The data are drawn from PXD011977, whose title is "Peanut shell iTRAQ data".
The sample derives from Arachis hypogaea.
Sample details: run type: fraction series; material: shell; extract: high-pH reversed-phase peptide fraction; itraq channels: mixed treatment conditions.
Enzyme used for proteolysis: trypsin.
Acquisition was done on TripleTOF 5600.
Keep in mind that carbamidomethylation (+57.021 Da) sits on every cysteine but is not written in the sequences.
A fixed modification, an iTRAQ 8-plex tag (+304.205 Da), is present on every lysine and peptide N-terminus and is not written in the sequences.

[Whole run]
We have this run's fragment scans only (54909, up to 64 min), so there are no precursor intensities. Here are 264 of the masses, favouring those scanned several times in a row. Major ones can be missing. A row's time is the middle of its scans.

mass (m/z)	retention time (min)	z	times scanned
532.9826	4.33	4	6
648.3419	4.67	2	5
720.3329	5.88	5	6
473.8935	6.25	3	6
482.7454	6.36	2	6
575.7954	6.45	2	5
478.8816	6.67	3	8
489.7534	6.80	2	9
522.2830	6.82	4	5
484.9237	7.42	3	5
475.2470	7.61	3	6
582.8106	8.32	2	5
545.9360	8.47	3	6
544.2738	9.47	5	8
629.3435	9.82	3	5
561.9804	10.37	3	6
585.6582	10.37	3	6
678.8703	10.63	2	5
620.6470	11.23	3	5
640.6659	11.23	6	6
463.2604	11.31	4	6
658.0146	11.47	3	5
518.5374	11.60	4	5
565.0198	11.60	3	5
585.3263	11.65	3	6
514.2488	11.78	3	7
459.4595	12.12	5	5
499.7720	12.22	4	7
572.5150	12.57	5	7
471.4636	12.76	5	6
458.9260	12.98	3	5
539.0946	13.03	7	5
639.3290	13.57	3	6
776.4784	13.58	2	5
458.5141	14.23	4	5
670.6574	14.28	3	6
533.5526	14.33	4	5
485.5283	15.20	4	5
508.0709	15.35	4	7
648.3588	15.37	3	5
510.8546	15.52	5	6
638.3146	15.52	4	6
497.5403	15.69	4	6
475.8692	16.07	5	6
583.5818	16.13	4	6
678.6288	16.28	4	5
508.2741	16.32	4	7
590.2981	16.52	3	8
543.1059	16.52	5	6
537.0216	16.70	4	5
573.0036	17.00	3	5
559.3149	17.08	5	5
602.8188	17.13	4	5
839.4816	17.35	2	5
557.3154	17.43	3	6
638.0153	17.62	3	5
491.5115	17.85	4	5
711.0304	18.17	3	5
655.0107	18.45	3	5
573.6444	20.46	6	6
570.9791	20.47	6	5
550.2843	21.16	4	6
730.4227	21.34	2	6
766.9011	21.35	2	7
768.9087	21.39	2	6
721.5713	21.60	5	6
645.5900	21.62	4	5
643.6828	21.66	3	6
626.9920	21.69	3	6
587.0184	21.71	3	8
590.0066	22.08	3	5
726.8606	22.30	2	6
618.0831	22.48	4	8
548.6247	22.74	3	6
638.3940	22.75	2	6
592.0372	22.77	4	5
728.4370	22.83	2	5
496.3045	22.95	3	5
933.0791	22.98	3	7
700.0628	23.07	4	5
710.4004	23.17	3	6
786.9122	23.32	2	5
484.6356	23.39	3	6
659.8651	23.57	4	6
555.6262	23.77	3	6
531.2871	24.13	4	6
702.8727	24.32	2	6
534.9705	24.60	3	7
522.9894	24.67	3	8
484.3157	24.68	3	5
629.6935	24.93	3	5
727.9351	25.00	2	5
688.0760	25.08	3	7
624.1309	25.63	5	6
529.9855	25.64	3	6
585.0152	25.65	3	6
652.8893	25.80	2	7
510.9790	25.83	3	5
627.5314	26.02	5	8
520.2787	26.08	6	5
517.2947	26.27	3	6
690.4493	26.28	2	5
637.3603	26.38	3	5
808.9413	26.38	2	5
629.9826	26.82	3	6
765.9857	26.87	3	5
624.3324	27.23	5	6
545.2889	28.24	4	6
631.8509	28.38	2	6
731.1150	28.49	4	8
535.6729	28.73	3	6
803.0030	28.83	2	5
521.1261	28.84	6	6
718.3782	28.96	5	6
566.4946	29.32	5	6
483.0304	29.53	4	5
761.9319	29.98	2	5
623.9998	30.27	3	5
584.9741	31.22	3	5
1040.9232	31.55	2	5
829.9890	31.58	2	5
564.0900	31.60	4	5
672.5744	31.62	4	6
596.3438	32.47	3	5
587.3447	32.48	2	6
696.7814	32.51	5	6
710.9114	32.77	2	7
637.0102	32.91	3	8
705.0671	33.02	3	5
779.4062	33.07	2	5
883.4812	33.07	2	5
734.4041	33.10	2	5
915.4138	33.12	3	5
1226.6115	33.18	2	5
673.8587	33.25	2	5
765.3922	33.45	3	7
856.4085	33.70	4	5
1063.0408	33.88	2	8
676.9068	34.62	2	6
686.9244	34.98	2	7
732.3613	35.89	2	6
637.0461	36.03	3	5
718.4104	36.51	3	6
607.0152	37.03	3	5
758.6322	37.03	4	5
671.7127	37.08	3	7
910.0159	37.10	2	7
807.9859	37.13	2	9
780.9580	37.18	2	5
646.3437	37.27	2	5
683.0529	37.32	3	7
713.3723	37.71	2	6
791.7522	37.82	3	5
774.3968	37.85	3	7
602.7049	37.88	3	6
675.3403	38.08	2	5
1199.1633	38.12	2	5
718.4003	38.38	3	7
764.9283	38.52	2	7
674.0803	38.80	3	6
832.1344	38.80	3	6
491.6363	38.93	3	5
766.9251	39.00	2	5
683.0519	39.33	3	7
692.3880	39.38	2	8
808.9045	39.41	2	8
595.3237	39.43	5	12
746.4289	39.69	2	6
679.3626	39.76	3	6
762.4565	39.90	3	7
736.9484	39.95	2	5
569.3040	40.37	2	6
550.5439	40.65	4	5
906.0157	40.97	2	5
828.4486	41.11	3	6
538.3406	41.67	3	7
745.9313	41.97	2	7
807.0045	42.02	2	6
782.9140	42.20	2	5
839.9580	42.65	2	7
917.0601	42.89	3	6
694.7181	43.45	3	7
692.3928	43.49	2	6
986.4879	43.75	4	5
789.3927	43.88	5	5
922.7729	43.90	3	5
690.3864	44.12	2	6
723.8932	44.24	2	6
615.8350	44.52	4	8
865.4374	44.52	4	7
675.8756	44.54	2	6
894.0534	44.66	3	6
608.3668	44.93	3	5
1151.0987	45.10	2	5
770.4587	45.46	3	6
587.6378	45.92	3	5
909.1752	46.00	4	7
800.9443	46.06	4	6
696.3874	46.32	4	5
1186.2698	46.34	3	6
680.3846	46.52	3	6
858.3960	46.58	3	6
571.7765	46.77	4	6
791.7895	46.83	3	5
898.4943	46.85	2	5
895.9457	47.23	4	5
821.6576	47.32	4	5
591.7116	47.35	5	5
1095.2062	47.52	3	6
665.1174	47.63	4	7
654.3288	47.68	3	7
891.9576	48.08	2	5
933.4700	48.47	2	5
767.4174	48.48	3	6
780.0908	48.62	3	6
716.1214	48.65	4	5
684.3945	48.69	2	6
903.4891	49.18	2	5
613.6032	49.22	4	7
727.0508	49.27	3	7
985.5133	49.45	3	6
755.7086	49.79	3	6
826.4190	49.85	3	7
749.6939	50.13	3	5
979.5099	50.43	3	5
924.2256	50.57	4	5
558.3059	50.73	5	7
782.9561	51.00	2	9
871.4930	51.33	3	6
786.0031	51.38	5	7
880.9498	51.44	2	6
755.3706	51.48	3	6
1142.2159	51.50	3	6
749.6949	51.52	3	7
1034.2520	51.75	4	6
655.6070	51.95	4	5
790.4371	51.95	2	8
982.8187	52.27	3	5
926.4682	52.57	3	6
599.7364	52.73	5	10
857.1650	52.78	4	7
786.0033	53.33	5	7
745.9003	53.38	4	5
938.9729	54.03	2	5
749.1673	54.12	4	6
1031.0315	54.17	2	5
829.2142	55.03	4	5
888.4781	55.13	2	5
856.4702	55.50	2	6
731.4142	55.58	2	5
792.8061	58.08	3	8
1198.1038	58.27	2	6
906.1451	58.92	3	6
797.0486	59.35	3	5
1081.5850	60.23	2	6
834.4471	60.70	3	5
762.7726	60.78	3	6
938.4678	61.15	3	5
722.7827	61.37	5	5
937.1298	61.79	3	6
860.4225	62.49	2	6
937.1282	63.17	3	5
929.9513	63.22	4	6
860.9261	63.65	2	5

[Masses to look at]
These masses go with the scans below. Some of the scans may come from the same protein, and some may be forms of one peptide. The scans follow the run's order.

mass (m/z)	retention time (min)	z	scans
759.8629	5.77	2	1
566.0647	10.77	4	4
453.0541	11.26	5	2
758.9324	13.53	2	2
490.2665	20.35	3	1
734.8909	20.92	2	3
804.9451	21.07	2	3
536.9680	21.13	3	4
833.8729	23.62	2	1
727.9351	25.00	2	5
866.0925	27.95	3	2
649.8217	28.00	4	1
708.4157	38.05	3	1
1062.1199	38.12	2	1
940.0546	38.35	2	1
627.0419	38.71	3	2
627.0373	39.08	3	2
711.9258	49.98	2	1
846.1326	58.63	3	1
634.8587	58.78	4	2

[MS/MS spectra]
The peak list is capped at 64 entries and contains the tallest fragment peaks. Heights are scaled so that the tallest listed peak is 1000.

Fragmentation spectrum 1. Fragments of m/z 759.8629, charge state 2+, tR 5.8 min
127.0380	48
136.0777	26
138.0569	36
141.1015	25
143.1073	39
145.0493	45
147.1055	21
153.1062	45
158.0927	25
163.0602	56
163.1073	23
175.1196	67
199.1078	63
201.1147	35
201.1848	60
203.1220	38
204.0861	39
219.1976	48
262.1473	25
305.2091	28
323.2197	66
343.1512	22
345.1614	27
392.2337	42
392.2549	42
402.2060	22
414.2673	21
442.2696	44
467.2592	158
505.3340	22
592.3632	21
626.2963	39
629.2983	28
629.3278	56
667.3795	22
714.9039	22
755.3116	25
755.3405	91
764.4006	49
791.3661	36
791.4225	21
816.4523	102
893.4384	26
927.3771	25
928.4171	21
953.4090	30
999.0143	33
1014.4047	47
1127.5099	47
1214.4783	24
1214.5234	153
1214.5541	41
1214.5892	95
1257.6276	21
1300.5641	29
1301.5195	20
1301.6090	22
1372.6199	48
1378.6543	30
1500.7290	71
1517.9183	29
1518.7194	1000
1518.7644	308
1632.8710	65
Rank 1: SLSGDESYNSR (90%)
Source protein: Hydroxymethylglutaryl-CoA synthase (Ahy_A05g022076, A0A445CZJ6)
Explained peaks: 136.0777: imm Y, 158.0927: y1-NH3, 175.1196: y1, 262.1473: y2, 505.3340: b2, 592.3632: b3, 626.2963: y5, 755.3405: y6, 764.4006: b5, 893.4384: b6, 927.3771: y8, 1014.4047: y9, 1127.5099: y10

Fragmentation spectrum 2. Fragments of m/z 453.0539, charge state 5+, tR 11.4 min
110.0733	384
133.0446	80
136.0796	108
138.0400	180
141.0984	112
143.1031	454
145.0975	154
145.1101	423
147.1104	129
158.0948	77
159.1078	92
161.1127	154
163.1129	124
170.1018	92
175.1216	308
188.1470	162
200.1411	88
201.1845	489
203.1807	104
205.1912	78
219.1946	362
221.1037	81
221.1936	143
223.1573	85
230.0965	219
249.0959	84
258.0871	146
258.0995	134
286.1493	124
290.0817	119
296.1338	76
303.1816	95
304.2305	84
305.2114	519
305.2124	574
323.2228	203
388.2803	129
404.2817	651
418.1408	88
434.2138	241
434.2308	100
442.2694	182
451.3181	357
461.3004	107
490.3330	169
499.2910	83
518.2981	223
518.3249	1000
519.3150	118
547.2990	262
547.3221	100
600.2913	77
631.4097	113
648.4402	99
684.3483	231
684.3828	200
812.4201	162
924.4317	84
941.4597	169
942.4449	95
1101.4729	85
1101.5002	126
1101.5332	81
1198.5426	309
Rank 1: VNLKPCEQHIMQR (99%)
Source protein: Conglutin (Q647G9)
Explained peaks: 110.0733: imm H, 133.0446: imm C(cam), 158.0948: y1-NH3, 175.1216: y1, 286.1493: y2-NH3, 303.1816: y2, 305.2124: cleaved tag, 404.2817: b1, 418.1408: int CEQ, 434.2138: y3, 490.3330: a2, 518.3249: b2, 547.2990: y4, 631.4097: b3, 684.3483: y5, 812.4201: y6, 924.4317: y7-NH3, 941.4597: y7, 1101.5002: y8, 1198.5426: y9

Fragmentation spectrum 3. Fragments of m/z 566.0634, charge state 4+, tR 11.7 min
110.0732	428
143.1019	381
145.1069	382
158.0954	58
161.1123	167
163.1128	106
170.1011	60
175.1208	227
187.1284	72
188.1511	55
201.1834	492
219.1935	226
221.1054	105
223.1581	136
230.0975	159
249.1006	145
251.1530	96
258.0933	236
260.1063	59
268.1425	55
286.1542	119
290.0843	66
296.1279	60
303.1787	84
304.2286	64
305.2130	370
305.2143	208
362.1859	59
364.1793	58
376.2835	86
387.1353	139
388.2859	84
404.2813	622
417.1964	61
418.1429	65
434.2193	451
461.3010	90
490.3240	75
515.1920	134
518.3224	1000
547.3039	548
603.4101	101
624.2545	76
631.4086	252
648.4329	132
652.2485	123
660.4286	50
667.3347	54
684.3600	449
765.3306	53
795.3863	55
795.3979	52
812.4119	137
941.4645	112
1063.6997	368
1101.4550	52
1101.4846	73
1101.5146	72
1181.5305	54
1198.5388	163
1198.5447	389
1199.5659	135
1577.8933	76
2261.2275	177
The same neutral mass as scan 2, in a different charge state and at about the same time. The peaks in common include scan 2's y2, y3, y4, y5, y6, y7, y8 and y9.
Rank 1: VNLKPCEQHIMQR (99%)
Source protein: Conglutin (Q647G9)
Explained peaks: 110.0732: imm H, 158.0954: y1-NH3, 175.1208: y1, 230.0975: int PC-CO, 258.0933: int PC, 260.1063: int MQ, 286.1542: y2-NH3, 303.1787: y2, 305.2130: cleaved tag, 376.2835: a1, 387.1353: int PCE, 404.2813: b1, 417.1964: y3-NH3, 434.2193: y3, 490.3240: a2, 515.1920: int PCEQ, 518.3224: b2, 547.3039: y4, 603.4101: a3, 631.4086: b3, 652.2485: int PCEQH, 667.3347: y5-NH3, 684.3600: y5, 765.3306: int PCEQHI, 795.3979: y6-NH3, 812.4119: y6, 941.4645: y7, 1063.6997: b4, 1101.4846: y8, 1181.5305: y9-NH3, 1198.5447: y9, 1577.8933: b8

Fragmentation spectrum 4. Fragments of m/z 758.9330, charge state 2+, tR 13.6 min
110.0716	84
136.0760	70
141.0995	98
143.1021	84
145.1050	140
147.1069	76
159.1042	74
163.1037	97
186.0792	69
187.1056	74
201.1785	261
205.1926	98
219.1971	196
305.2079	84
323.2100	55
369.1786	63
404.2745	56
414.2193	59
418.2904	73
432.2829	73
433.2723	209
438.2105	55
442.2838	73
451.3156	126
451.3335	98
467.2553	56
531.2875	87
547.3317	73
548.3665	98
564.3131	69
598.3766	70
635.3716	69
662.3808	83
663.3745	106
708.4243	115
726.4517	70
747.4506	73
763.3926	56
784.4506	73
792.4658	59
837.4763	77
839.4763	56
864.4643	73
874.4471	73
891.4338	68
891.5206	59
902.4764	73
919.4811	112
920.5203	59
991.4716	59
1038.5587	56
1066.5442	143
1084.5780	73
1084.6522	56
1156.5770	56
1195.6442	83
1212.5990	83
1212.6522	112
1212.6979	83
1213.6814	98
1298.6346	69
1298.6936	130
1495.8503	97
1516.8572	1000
Rank 1: QMVQQFK (90%)
Source protein: Conglutin (Q647G9)
Explained peaks: 433.2723: b1, 451.3156: y1, 564.3131: b2, 598.3766: y2, 635.3716: a3, 663.3745: b3, 726.4517: y3, 837.4763: y4-NH3, 902.4764: b5-NH3, 919.4811: b5, 1038.5587: a6, 1066.5442: b6

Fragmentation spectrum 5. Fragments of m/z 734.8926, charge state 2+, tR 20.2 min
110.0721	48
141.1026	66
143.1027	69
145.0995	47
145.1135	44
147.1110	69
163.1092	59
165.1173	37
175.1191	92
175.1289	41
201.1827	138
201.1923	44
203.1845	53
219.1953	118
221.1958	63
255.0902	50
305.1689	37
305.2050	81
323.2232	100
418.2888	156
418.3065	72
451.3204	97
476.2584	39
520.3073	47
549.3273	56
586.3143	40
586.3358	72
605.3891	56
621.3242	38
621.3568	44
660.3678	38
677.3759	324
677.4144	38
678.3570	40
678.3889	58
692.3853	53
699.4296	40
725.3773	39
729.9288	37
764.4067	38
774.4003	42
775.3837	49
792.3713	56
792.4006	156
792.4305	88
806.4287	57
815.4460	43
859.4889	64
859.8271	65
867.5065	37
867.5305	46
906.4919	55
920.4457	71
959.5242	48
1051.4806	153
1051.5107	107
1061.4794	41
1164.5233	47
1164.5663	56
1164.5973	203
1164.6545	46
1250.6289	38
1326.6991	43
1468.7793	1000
Rank 1: IMQN(+0.98)NAAVFR (95%)
Source protein: Succinate dehydrogenase [ubiquinone] flavoprotein subunit, mitochondrial (Ahy_Scaffold1g106774, A0A444WS55)
Explained peaks: 175.1191: y1, 418.2888: b1, 549.3273: b2, 660.3678: b3-NH3, 677.3759: y6, 774.4003: b4-H2O, 775.3837: b4-NH3, 792.4006: y7, 792.4305: b4, 920.4457: y8, 1051.5107: y9

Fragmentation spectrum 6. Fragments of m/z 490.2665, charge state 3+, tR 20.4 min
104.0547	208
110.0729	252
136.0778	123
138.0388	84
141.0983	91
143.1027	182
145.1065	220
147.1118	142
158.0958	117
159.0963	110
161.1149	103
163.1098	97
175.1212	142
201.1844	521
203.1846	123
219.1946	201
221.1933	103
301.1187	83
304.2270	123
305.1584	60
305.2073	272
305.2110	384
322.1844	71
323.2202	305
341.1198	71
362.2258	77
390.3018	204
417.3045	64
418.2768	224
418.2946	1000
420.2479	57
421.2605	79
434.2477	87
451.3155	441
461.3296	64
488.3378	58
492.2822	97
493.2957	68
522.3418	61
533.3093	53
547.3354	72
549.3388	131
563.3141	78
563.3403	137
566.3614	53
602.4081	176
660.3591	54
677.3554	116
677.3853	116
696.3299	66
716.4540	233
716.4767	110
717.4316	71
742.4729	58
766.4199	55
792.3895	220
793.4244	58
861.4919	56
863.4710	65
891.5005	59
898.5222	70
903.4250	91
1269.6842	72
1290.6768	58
Same neutral mass as scan 5, in a different charge state and at about the same time. A modification may sit on another residue here, which would move the fragments between the two sites. Recurring here: that scan's b1, b2, y1 and y7.
Rank 1: IMQNN(+0.98)AAVFR (60%); IMQNNAAVFR selected as M+1 (20%); IMQN(+0.98)NAAVFR (15%)
Source protein: Succinate dehydrogenase [ubiquinone] flavoprotein subunit, mitochondrial (Ahy_Scaffold1g106774, A0A444WS55)
Explained peaks, taking the likeliest candidate: 104.0547: imm M, 175.1212: y1, 305.1584: y2-NH3, 305.2110: cleaved tag, 322.1844: y2, 390.3018: a1, 418.2946: b1, 421.2605: y3, 549.3388: b2, 563.3403: y5, 660.3591: b3-NH3, 677.3853: b3, 792.3895: y7, 903.4250: y8-NH3

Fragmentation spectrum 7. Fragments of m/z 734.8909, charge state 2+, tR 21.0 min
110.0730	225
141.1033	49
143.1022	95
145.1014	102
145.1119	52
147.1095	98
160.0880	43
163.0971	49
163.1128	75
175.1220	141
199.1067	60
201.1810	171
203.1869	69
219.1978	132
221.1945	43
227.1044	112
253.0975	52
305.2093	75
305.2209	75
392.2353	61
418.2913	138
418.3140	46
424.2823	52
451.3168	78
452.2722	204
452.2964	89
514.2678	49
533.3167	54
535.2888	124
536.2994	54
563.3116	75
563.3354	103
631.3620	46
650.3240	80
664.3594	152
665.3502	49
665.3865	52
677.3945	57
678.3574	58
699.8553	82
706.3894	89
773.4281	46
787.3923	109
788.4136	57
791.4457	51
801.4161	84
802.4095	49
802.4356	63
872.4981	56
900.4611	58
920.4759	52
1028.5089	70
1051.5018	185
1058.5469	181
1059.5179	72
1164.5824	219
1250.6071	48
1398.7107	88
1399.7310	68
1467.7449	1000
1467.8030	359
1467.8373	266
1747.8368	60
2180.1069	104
The same precursor as scan 5. A modification may sit on another residue here, which would move the fragments between the two sites. The peaks in common include that scan's b1, y1 and y9.
Rank 1: IMQNN(+0.98)AAVFR (75%); something unlisted (25%)
Source protein: Succinate dehydrogenase [ubiquinone] flavoprotein subunit, mitochondrial (Ahy_Scaffold1g106774, A0A444WS55), if the peptide is right
Explained peaks: 175.1220: y1, 418.2913: b1, 563.3354: y5, 677.3945: b3, 678.3574: y6, 773.4281: b4-H2O, 791.4457: b4, 920.4759: y8, 1051.5018: y9

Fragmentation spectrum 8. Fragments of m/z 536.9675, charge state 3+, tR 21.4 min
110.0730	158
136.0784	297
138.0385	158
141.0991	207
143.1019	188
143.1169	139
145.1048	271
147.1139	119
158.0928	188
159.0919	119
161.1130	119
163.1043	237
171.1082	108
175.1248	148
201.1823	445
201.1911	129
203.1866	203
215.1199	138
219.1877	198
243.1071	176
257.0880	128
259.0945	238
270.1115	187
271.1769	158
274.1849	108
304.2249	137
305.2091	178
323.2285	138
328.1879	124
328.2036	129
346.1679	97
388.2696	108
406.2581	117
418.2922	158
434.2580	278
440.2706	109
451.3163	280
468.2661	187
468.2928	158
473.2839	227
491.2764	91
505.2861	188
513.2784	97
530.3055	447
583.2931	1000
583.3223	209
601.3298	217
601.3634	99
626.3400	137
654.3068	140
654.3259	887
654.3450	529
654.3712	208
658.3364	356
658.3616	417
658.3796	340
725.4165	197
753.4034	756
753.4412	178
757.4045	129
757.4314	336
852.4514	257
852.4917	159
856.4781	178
Rank 1: YDAVVVGAGGAGLR (99%)
Source protein: Succinate dehydrogenase [ubiquinone] flavoprotein subunit, mitochondrial (Ahy_Scaffold1g106774, A0A444WS55)
Explained peaks: 136.0784: imm Y, 158.0928: y1-NH3, 243.1071: int GAGG, 271.1769: y2-NH3, 328.2036: y3-NH3, 473.2839: y5, 505.2861: y12-NH3++, 513.2784: y6-NH3, 530.3055: y6, 583.2931: b2, 601.3298: y7, 626.3400: a3, 654.3450: b3, 658.3616: y8, 725.4165: a4, 753.4034: b4, 757.4314: y9, 852.4917: b5

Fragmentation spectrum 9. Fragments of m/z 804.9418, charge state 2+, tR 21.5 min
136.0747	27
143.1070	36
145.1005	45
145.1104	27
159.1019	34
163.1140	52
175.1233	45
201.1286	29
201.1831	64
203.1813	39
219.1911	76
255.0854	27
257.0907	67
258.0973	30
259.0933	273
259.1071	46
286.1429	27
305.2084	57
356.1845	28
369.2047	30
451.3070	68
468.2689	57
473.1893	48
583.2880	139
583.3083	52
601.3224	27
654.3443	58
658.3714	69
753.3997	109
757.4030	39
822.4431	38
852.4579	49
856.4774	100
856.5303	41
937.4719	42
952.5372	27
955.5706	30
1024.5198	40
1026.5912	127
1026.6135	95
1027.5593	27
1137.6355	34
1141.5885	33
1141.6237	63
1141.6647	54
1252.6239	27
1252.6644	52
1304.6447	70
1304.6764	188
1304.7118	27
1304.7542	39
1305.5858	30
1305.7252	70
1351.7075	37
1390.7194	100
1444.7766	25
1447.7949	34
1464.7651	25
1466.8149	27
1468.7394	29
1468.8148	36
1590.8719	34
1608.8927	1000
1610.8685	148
Same neutral mass as scan 8, at another charge and at about the same time. Shared peaks include that scan's b3, b4 and y8.
Rank 1: YDAVVVGAGGAGLR (90%)
Source protein: Succinate dehydrogenase [ubiquinone] flavoprotein subunit, mitochondrial (Ahy_Scaffold1g106774, A0A444WS55)
Explained peaks: 136.0747: imm Y, 468.2689: b1, 583.3083: b2, 654.3443: b3, 658.3714: y8, 753.3997: b4, 955.5706: y11, 1026.6135: y12, 1141.6237: y13

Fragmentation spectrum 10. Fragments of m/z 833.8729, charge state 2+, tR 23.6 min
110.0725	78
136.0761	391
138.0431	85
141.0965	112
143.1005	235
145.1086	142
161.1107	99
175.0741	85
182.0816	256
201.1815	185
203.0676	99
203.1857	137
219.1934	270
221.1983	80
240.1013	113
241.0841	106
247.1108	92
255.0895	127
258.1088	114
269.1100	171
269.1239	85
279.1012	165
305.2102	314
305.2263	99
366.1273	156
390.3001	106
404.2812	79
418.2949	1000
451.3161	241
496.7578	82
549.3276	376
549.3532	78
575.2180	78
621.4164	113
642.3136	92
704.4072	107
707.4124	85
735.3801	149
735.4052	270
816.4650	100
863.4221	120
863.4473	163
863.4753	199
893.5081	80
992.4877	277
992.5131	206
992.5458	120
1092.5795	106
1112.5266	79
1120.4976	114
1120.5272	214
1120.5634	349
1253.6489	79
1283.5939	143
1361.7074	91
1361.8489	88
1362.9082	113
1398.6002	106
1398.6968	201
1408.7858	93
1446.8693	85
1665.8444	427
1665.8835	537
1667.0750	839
Rank 1: IMGEQEQYDSY (99%)
Source protein: Conglutin (Q647G9)
Explained peaks: 136.0761: imm Y, 182.0816: y1, 269.1100: y2, 305.2102: cleaved tag, 366.1273: y3-H2O, 390.3001: a1, 418.2949: b1, 549.3276: b2, 735.4052: b4, 863.4473: b5, 992.5131: b6, 1120.5634: b7

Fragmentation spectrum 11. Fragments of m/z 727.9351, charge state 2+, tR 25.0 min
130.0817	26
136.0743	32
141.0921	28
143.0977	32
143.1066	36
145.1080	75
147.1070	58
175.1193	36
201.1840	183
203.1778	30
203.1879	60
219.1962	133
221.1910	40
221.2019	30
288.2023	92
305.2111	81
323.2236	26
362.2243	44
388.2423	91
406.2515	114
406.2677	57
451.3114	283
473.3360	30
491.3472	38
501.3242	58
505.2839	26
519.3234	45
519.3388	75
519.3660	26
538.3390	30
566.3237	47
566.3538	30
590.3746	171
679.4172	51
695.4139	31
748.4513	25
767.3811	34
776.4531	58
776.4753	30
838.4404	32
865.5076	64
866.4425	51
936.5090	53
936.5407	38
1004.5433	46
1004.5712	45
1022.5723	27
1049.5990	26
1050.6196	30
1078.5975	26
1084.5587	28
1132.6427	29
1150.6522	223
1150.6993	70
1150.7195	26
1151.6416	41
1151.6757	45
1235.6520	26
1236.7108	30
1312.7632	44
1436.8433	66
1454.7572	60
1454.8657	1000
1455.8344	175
Rank 1: TIAWLDK (99%)
Source protein: Succinate dehydrogenase [ubiquinone] flavoprotein subunit, mitochondrial (Ahy_Scaffold1g106774, A0A444WS55)
Explained peaks: 305.2111: cleaved tag, 406.2677: b1, 451.3114: y1, 491.3472: a2, 501.3242: b2-H2O, 519.3388: b2, 566.3538: y2, 590.3746: b3, 679.4172: y3, 776.4531: b4, 865.5076: y4, 936.5407: y5, 1004.5712: b6, 1454.8657: precursor

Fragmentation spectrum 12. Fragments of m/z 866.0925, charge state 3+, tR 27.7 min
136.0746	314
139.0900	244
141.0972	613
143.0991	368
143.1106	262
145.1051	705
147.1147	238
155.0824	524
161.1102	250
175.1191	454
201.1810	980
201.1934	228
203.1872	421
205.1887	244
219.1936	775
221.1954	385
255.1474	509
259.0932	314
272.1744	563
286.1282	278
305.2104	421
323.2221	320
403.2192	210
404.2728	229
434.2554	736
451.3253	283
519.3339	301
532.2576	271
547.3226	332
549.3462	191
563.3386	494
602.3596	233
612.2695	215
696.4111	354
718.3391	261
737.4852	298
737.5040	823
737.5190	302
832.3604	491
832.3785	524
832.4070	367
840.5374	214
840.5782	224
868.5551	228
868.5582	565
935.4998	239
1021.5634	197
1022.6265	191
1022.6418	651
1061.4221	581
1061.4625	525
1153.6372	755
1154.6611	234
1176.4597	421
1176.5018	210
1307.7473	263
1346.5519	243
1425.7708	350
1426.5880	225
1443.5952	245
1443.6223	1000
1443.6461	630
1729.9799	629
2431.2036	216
Rank 1: KMPGMPGIDNDNWEMPR (99%)
Source protein: MI domain-containing protein (Ahy_A01g001384, A0A445EN38)
Explained peaks: 175.1191: y1, 255.1474: y2-NH3, 272.1744: y2, 403.2192: y3, 532.2576: y4, 718.3391: y5, 737.5190: b1, 832.3785: y6, 868.5551: b2, 1022.6265: b4, 1061.4625: y8, 1176.4597: y9, 1307.7473: b7, 1426.5880: y12-NH3, 1443.6223: y12

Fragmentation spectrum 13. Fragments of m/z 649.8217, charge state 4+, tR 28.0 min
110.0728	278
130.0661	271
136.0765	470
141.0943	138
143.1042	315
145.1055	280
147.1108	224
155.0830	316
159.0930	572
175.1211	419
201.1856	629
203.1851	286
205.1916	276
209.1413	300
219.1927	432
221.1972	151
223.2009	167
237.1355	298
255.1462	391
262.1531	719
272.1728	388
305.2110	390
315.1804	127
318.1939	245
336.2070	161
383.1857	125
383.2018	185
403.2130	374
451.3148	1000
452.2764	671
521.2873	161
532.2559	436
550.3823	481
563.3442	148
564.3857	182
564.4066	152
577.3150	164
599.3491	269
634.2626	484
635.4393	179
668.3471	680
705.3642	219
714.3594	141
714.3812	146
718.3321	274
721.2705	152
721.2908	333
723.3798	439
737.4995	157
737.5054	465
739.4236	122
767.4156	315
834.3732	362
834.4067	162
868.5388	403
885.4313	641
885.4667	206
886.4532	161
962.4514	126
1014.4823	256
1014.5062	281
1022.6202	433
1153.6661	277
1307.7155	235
The same neutral mass as scan 12, at another charge and at about the same time. The peaks in common include that scan's b1, b2, b4, y1, y2, y3, y4 and y5.
Rank 1: KMPGMPGIDNDNWEMPR (99%)
Source protein: MI domain-containing protein (Ahy_A01g001384, A0A445EN38)
Explained peaks: 159.0930: imm W, 175.1211: y1, 255.1462: y2-NH3, 272.1728: y2, 305.2110: cleaved tag, 403.2130: y3, 532.2559: y4, 718.3321: y5, 737.5054: b1, 868.5388: b2, 1022.6202: b4, 1153.6661: b5

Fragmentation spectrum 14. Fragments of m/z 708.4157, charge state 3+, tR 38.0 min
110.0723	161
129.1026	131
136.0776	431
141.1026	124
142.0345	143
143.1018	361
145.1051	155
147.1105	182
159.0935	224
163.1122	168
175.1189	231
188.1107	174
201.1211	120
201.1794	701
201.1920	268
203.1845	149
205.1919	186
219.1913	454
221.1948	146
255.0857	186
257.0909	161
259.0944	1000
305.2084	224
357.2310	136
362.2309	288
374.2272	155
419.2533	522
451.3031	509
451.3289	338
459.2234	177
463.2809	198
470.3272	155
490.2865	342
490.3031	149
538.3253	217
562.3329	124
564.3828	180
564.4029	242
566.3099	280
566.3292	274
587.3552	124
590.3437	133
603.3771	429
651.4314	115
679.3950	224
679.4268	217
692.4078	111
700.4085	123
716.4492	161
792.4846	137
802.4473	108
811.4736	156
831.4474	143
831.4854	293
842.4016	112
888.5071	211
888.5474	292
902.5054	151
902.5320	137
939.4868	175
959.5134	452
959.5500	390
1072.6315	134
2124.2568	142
Rank 1: GQLIDAGITSADILK (98%)
Source protein: MI domain-containing protein (Ahy_A01g001384, A0A445EN38)
Explained peaks: 362.2309: b1, 490.2865: b2, 564.4029: y2, 603.3771: b3, 716.4492: b4, 831.4854: b5, 902.5320: b6, 959.5500: b7, 1072.6315: b8

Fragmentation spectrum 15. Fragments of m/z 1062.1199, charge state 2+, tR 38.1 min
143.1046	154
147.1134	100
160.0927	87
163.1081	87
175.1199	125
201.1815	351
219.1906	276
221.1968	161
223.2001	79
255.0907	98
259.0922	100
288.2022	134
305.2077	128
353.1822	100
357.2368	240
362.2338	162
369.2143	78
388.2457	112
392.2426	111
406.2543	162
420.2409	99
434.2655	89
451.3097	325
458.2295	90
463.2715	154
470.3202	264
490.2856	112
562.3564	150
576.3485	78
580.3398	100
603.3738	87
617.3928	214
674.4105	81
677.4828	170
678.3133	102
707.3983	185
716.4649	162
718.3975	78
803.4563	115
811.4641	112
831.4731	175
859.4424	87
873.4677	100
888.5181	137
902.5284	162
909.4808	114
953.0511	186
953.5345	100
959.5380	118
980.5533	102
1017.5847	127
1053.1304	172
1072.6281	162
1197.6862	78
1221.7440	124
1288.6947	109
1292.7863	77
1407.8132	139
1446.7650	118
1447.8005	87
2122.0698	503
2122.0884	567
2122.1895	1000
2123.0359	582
The same neutral mass as scan 14, in a different charge state and at about the same time. Shared peaks include that scan's b1, b2, b3, b4, b5, b6, b7 and b8.
Rank 1: GQLIDAGITSADILK (99%)
Source protein: MI domain-containing protein (Ahy_A01g001384, A0A445EN38)
Explained peaks: 362.2338: b1, 451.3097: y1, 490.2856: b2, 603.3738: b3, 677.4828: y3, 716.4649: b4, 831.4731: b5, 902.5284: b6, 959.5380: b7, 1053.1304: precursor-H2O++, 1072.6281: b8, 1221.7440: y9, 1292.7863: y10, 1407.8132: y11, 1446.7650: b12

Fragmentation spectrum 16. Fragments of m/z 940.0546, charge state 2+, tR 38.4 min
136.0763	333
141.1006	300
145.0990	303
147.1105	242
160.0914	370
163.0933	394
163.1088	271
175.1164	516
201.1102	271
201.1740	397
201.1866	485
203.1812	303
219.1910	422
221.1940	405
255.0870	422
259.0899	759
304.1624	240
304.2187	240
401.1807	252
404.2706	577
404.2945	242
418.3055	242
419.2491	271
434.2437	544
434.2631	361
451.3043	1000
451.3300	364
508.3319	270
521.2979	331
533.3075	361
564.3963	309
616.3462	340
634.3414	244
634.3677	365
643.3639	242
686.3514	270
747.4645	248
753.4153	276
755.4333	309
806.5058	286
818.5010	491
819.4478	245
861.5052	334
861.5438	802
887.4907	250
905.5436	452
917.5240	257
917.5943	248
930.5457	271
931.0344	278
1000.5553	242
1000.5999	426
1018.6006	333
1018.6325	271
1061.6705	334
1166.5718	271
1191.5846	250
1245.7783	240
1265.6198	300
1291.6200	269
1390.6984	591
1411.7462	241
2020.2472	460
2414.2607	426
Rank 1: ESILASIPAELK (99%)
Source protein: PPIase cyclophilin-type domain-containing protein (Ahy_B03g066400, A0A445A451)
Explained peaks: 434.2631: b1, 451.3300: y1, 521.2979: b2, 564.3963: y2, 634.3677: b3, 747.4645: b4, 818.5010: b5, 861.5438: y5, 905.5436: b6, 1000.5999: b7-H2O, 1018.6006: b7, 1061.6705: y7, 1245.7783: y9

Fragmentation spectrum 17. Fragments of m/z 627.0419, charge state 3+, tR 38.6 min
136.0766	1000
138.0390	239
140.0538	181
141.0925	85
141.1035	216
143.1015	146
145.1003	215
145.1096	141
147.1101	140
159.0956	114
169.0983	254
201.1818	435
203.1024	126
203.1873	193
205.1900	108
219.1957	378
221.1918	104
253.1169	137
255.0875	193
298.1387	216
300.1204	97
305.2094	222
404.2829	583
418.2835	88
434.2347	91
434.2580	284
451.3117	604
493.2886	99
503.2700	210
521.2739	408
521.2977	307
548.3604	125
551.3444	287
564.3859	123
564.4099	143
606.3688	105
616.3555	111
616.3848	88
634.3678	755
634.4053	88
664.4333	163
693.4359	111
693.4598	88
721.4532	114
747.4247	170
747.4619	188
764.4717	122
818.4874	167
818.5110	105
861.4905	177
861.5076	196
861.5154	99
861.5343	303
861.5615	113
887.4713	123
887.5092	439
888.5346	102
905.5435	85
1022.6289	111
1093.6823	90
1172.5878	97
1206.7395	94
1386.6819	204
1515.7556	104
The same neutral mass as scan 16, at another charge and at about the same time. The peaks in common include scan 16's b1, b3, b4, b5, y2 and y5.
Rank 1: ESILASIPAELK (99%)
Source protein: PPIase cyclophilin-type domain-containing protein (Ahy_B03g066400, A0A445A451)
Explained peaks: 298.1387: int PAE, 305.2094: cleaved tag, 434.2580: b1, 451.3117: y1, 493.2886: a2, 503.2700: b2-H2O, 564.4099: y2, 606.3688: a3, 616.3555: b3-H2O, 634.3678: b3, 693.4359: y3, 747.4619: b4, 764.4717: y4, 818.4874: b5, 861.5343: y5, 887.5092: b6-H2O

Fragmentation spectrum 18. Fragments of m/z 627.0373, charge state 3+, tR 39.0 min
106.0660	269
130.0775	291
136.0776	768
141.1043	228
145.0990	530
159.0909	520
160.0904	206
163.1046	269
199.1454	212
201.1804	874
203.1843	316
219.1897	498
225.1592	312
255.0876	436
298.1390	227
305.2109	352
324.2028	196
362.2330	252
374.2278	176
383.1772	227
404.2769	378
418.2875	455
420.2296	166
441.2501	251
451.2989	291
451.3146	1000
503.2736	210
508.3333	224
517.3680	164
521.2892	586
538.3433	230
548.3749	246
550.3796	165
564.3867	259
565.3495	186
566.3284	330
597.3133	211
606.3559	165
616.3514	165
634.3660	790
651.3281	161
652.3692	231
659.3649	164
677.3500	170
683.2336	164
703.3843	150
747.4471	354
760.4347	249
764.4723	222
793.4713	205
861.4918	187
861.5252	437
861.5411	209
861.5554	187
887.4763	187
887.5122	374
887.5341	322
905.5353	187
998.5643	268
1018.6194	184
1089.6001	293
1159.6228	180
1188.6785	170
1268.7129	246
The same neutral mass as scan 16, in a different charge state. Recurring here: that scan's b2, b3, b4, b6, b7 and y5.
Rank 1: ESILASIPAELK (90%)
Source protein: PPIase cyclophilin-type domain-containing protein (Ahy_B03g066400, A0A445A451)
Explained peaks: 298.1390: int PAE, 305.2109: cleaved tag, 374.2278: y4-NH3++, 451.3146: y1, 503.2736: b2-H2O, 521.2892: b2, 616.3514: b3-H2O, 634.3660: b3, 747.4471: b4, 764.4723: y4, 861.5411: y5, 887.5122: b6-H2O, 905.5353: b6, 1018.6194: b7

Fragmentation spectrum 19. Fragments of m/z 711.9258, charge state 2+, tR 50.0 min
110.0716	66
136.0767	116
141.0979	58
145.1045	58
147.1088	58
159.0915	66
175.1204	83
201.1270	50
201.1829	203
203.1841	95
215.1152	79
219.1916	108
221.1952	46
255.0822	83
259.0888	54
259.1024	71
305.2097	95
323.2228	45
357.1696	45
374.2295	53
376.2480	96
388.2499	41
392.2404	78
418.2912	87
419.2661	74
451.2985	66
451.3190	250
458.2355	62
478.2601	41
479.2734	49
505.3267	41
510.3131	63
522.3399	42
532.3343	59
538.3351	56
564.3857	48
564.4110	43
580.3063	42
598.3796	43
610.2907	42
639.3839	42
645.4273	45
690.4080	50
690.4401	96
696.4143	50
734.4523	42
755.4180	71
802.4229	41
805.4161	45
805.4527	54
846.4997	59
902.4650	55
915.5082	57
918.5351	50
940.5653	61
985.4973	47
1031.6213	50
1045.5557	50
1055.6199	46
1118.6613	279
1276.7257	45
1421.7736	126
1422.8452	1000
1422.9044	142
Rank 1: SLLDIVVFGR (80%); something unlisted (20%)
Source protein: Succinate dehydrogenase [ubiquinone] flavoprotein subunit, mitochondrial (Ahy_Scaffold1g106774, A0A444WS55), if the peptide is right
Explained peaks: 175.1204: y1, 215.1152: y2-NH3, 305.2097: cleaved tag, 392.2404: b1, 505.3267: b2, 805.4527: y7, 918.5351: y8, 1031.6213: y9

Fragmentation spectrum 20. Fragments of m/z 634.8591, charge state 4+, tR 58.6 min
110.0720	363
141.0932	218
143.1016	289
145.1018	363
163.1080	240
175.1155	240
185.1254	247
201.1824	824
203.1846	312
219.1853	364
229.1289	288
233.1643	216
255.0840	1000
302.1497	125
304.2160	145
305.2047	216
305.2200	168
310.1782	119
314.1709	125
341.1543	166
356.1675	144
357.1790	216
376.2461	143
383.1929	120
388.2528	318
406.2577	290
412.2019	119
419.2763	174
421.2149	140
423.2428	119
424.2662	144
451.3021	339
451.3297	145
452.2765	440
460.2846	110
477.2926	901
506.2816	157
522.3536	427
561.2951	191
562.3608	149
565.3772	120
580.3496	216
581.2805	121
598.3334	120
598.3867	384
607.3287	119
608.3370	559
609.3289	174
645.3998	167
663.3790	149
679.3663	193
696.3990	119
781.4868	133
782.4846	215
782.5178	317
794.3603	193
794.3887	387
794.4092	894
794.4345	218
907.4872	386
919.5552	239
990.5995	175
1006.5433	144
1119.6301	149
Rank 1: TAMADLVLANLEAHFLAK (99%)
Source protein: glyoxylate reductase (NADP(+)) (Ahy_A07g037332, A0A445CIE8)
Explained peaks: 110.0720: imm H, 314.1709: int LEA, 356.1675: int AHF, 406.2577: b1, 460.2846: y5++, 477.2926: b2, 522.3536: y2, 580.3496: a3, 608.3370: b3, 679.3663: b4, 782.5178: y4, 794.4092: b5, 907.4872: b6, 919.5552: y5, 990.5995: y6, 1006.5433: b7, 1119.6301: b8

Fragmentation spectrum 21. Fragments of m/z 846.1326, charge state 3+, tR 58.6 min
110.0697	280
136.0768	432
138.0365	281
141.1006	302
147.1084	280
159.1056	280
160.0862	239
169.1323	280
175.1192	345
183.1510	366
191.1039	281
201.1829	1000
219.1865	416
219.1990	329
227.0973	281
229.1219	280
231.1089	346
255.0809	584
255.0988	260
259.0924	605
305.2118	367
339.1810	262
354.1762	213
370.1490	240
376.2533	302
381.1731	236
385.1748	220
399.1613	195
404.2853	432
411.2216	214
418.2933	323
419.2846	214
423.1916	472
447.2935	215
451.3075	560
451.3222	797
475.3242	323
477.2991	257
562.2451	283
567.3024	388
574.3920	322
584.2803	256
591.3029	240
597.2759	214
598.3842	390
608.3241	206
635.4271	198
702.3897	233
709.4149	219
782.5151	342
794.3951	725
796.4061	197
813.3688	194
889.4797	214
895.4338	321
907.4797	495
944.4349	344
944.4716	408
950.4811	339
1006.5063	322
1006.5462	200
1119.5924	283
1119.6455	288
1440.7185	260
Same neutral mass as scan 20, at another charge and at about the same time. Shared peaks include scan 20's b2, b5, b6, b7, b8 and y4.
Rank 1: TAMADLVLANLEAHFLAK (55%); something unlisted (45%)
Source protein: glyoxylate reductase (NADP(+)) (Ahy_A07g037332, A0A445CIE8), if the peptide is right
Explained peaks: 110.0697: imm H, 305.2118: cleaved tag, 451.3222: y1, 477.2991: b2, 635.4271: y3, 709.4149: y10++, 782.5151: y4, 794.3951: b5, 889.4797: b6-H2O, 907.4797: b6, 1006.5462: b7, 1119.6455: b8

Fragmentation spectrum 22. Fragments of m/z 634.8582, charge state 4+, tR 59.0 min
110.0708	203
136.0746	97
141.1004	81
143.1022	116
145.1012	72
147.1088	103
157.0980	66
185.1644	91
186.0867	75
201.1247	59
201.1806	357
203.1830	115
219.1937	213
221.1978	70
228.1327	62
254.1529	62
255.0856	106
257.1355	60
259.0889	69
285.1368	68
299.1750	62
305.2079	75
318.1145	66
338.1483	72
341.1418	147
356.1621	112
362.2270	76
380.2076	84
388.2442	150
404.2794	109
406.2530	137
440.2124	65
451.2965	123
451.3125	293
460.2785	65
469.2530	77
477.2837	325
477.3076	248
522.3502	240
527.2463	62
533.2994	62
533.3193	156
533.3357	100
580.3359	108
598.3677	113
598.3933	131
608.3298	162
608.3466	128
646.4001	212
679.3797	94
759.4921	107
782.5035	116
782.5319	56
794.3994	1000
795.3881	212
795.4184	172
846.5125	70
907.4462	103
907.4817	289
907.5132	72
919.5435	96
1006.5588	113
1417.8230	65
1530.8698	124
Same precursor as scan 20 and at about the same time. Shared peaks include scan 20's b4, b5, b6, b7, y2, y4, y5 and y5++.
Rank 1: TAMADLVLANLEAHFLAK (99%)
Source protein: glyoxylate reductase (NADP(+)) (Ahy_A07g037332, A0A445CIE8)
Explained peaks: 110.0708: imm H, 305.2079: cleaved tag, 406.2530: b1, 451.3125: y1, 460.2785: y5++, 469.2530: int AHFL, 522.3502: y2, 580.3359: a3, 608.3298: b3, 608.3466: y8-NH3++, 679.3797: b4, 782.5035: y4, 794.3994: b5, 907.4817: b6, 919.5435: y5, 1006.5588: b7, 1417.8230: b11, 1530.8698: y11

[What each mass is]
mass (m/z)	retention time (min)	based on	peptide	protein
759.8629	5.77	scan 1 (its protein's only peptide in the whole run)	SLSGDESYNSR	Hydroxymethylglutaryl-CoA synthase (A0A445CZJ6) (rests on one peptide)
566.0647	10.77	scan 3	VNLKPCEQHIMQR	Conglutin (Q647G9)
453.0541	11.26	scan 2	VNLKPCEQHIMQR	Conglutin (Q647G9)
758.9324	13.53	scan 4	QMVQQFK	Conglutin (Q647G9)
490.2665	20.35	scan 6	IMQNN(+0.98)AAVFR (modification uncertain)	Succinate dehydrogenase [ubiquinone] flavoprotein subunit, mitochondrial (A0A444WS55)
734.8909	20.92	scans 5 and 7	IMQN(+0.98)NAAVFR	Succinate dehydrogenase [ubiquinone] flavoprotein subunit, mitochondrial (A0A444WS55)
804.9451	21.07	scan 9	YDAVVVGAGGAGLR	Succinate dehydrogenase [ubiquinone] flavoprotein subunit, mitochondrial (A0A444WS55)
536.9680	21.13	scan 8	YDAVVVGAGGAGLR	Succinate dehydrogenase [ubiquinone] flavoprotein subunit, mitochondrial (A0A444WS55)
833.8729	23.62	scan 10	IMGEQEQYDSY	Conglutin (Q647G9)
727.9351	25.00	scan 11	TIAWLDK	Succinate dehydrogenase [ubiquinone] flavoprotein subunit, mitochondrial (A0A444WS55)
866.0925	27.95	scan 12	KMPGMPGIDNDNWEMPR	MI domain-containing protein (A0A445EN38)
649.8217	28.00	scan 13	KMPGMPGIDNDNWEMPR	MI domain-containing protein (A0A445EN38)
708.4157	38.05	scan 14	GQLIDAGITSADILK	MI domain-containing protein (A0A445EN38)
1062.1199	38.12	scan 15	GQLIDAGITSADILK	MI domain-containing protein (A0A445EN38)
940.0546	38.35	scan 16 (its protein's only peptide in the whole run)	ESILASIPAELK	PPIase cyclophilin-type domain-containing protein (A0A445A451) (rests on one peptide)
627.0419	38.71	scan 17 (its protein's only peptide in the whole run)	ESILASIPAELK	PPIase cyclophilin-type domain-containing protein (A0A445A451) (rests on one peptide)
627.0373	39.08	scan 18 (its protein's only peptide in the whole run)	ESILASIPAELK	PPIase cyclophilin-type domain-containing protein (A0A445A451) (rests on one peptide)
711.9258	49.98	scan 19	SLLDIVVFGR (uncertain)	Succinate dehydrogenase [ubiquinone] flavoprotein subunit, mitochondrial (A0A444WS55), if the peptide is right
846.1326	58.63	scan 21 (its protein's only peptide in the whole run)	TAMADLVLANLEAHFLAK (uncertain)	glyoxylate reductase (NADP(+)) (A0A445CIE8), if the peptide is right (rests on one peptide)
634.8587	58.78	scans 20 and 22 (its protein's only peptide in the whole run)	TAMADLVLANLEAHFLAK	glyoxylate reductase (NADP(+)) (A0A445CIE8) (rests on one peptide)

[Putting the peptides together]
- Scans 2, 3, 4 and 10: 3 peptides of Conglutin (Q647G9). These scans cover residues 42-65 and 112-118 of its 145 residues.
- Scans 5, 6, 8, 9 and 11: 3 peptides of Succinate dehydrogenase [ubiquinone] flavoprotein subunit, mitochondrial (Ahy_Scaffold1g106774, A0A444WS55). These scans cover residues 47-60, 482-488 and 508-517 of its 634 residues. Scans 7 and 19 may belong here too.
- Scans 12, 13, 14 and 15: 2 peptides of MI domain-containing protein (Ahy_A01g001384, A0A445EN38). These scans cover residues 244-258 and 522-538 of its 801 residues.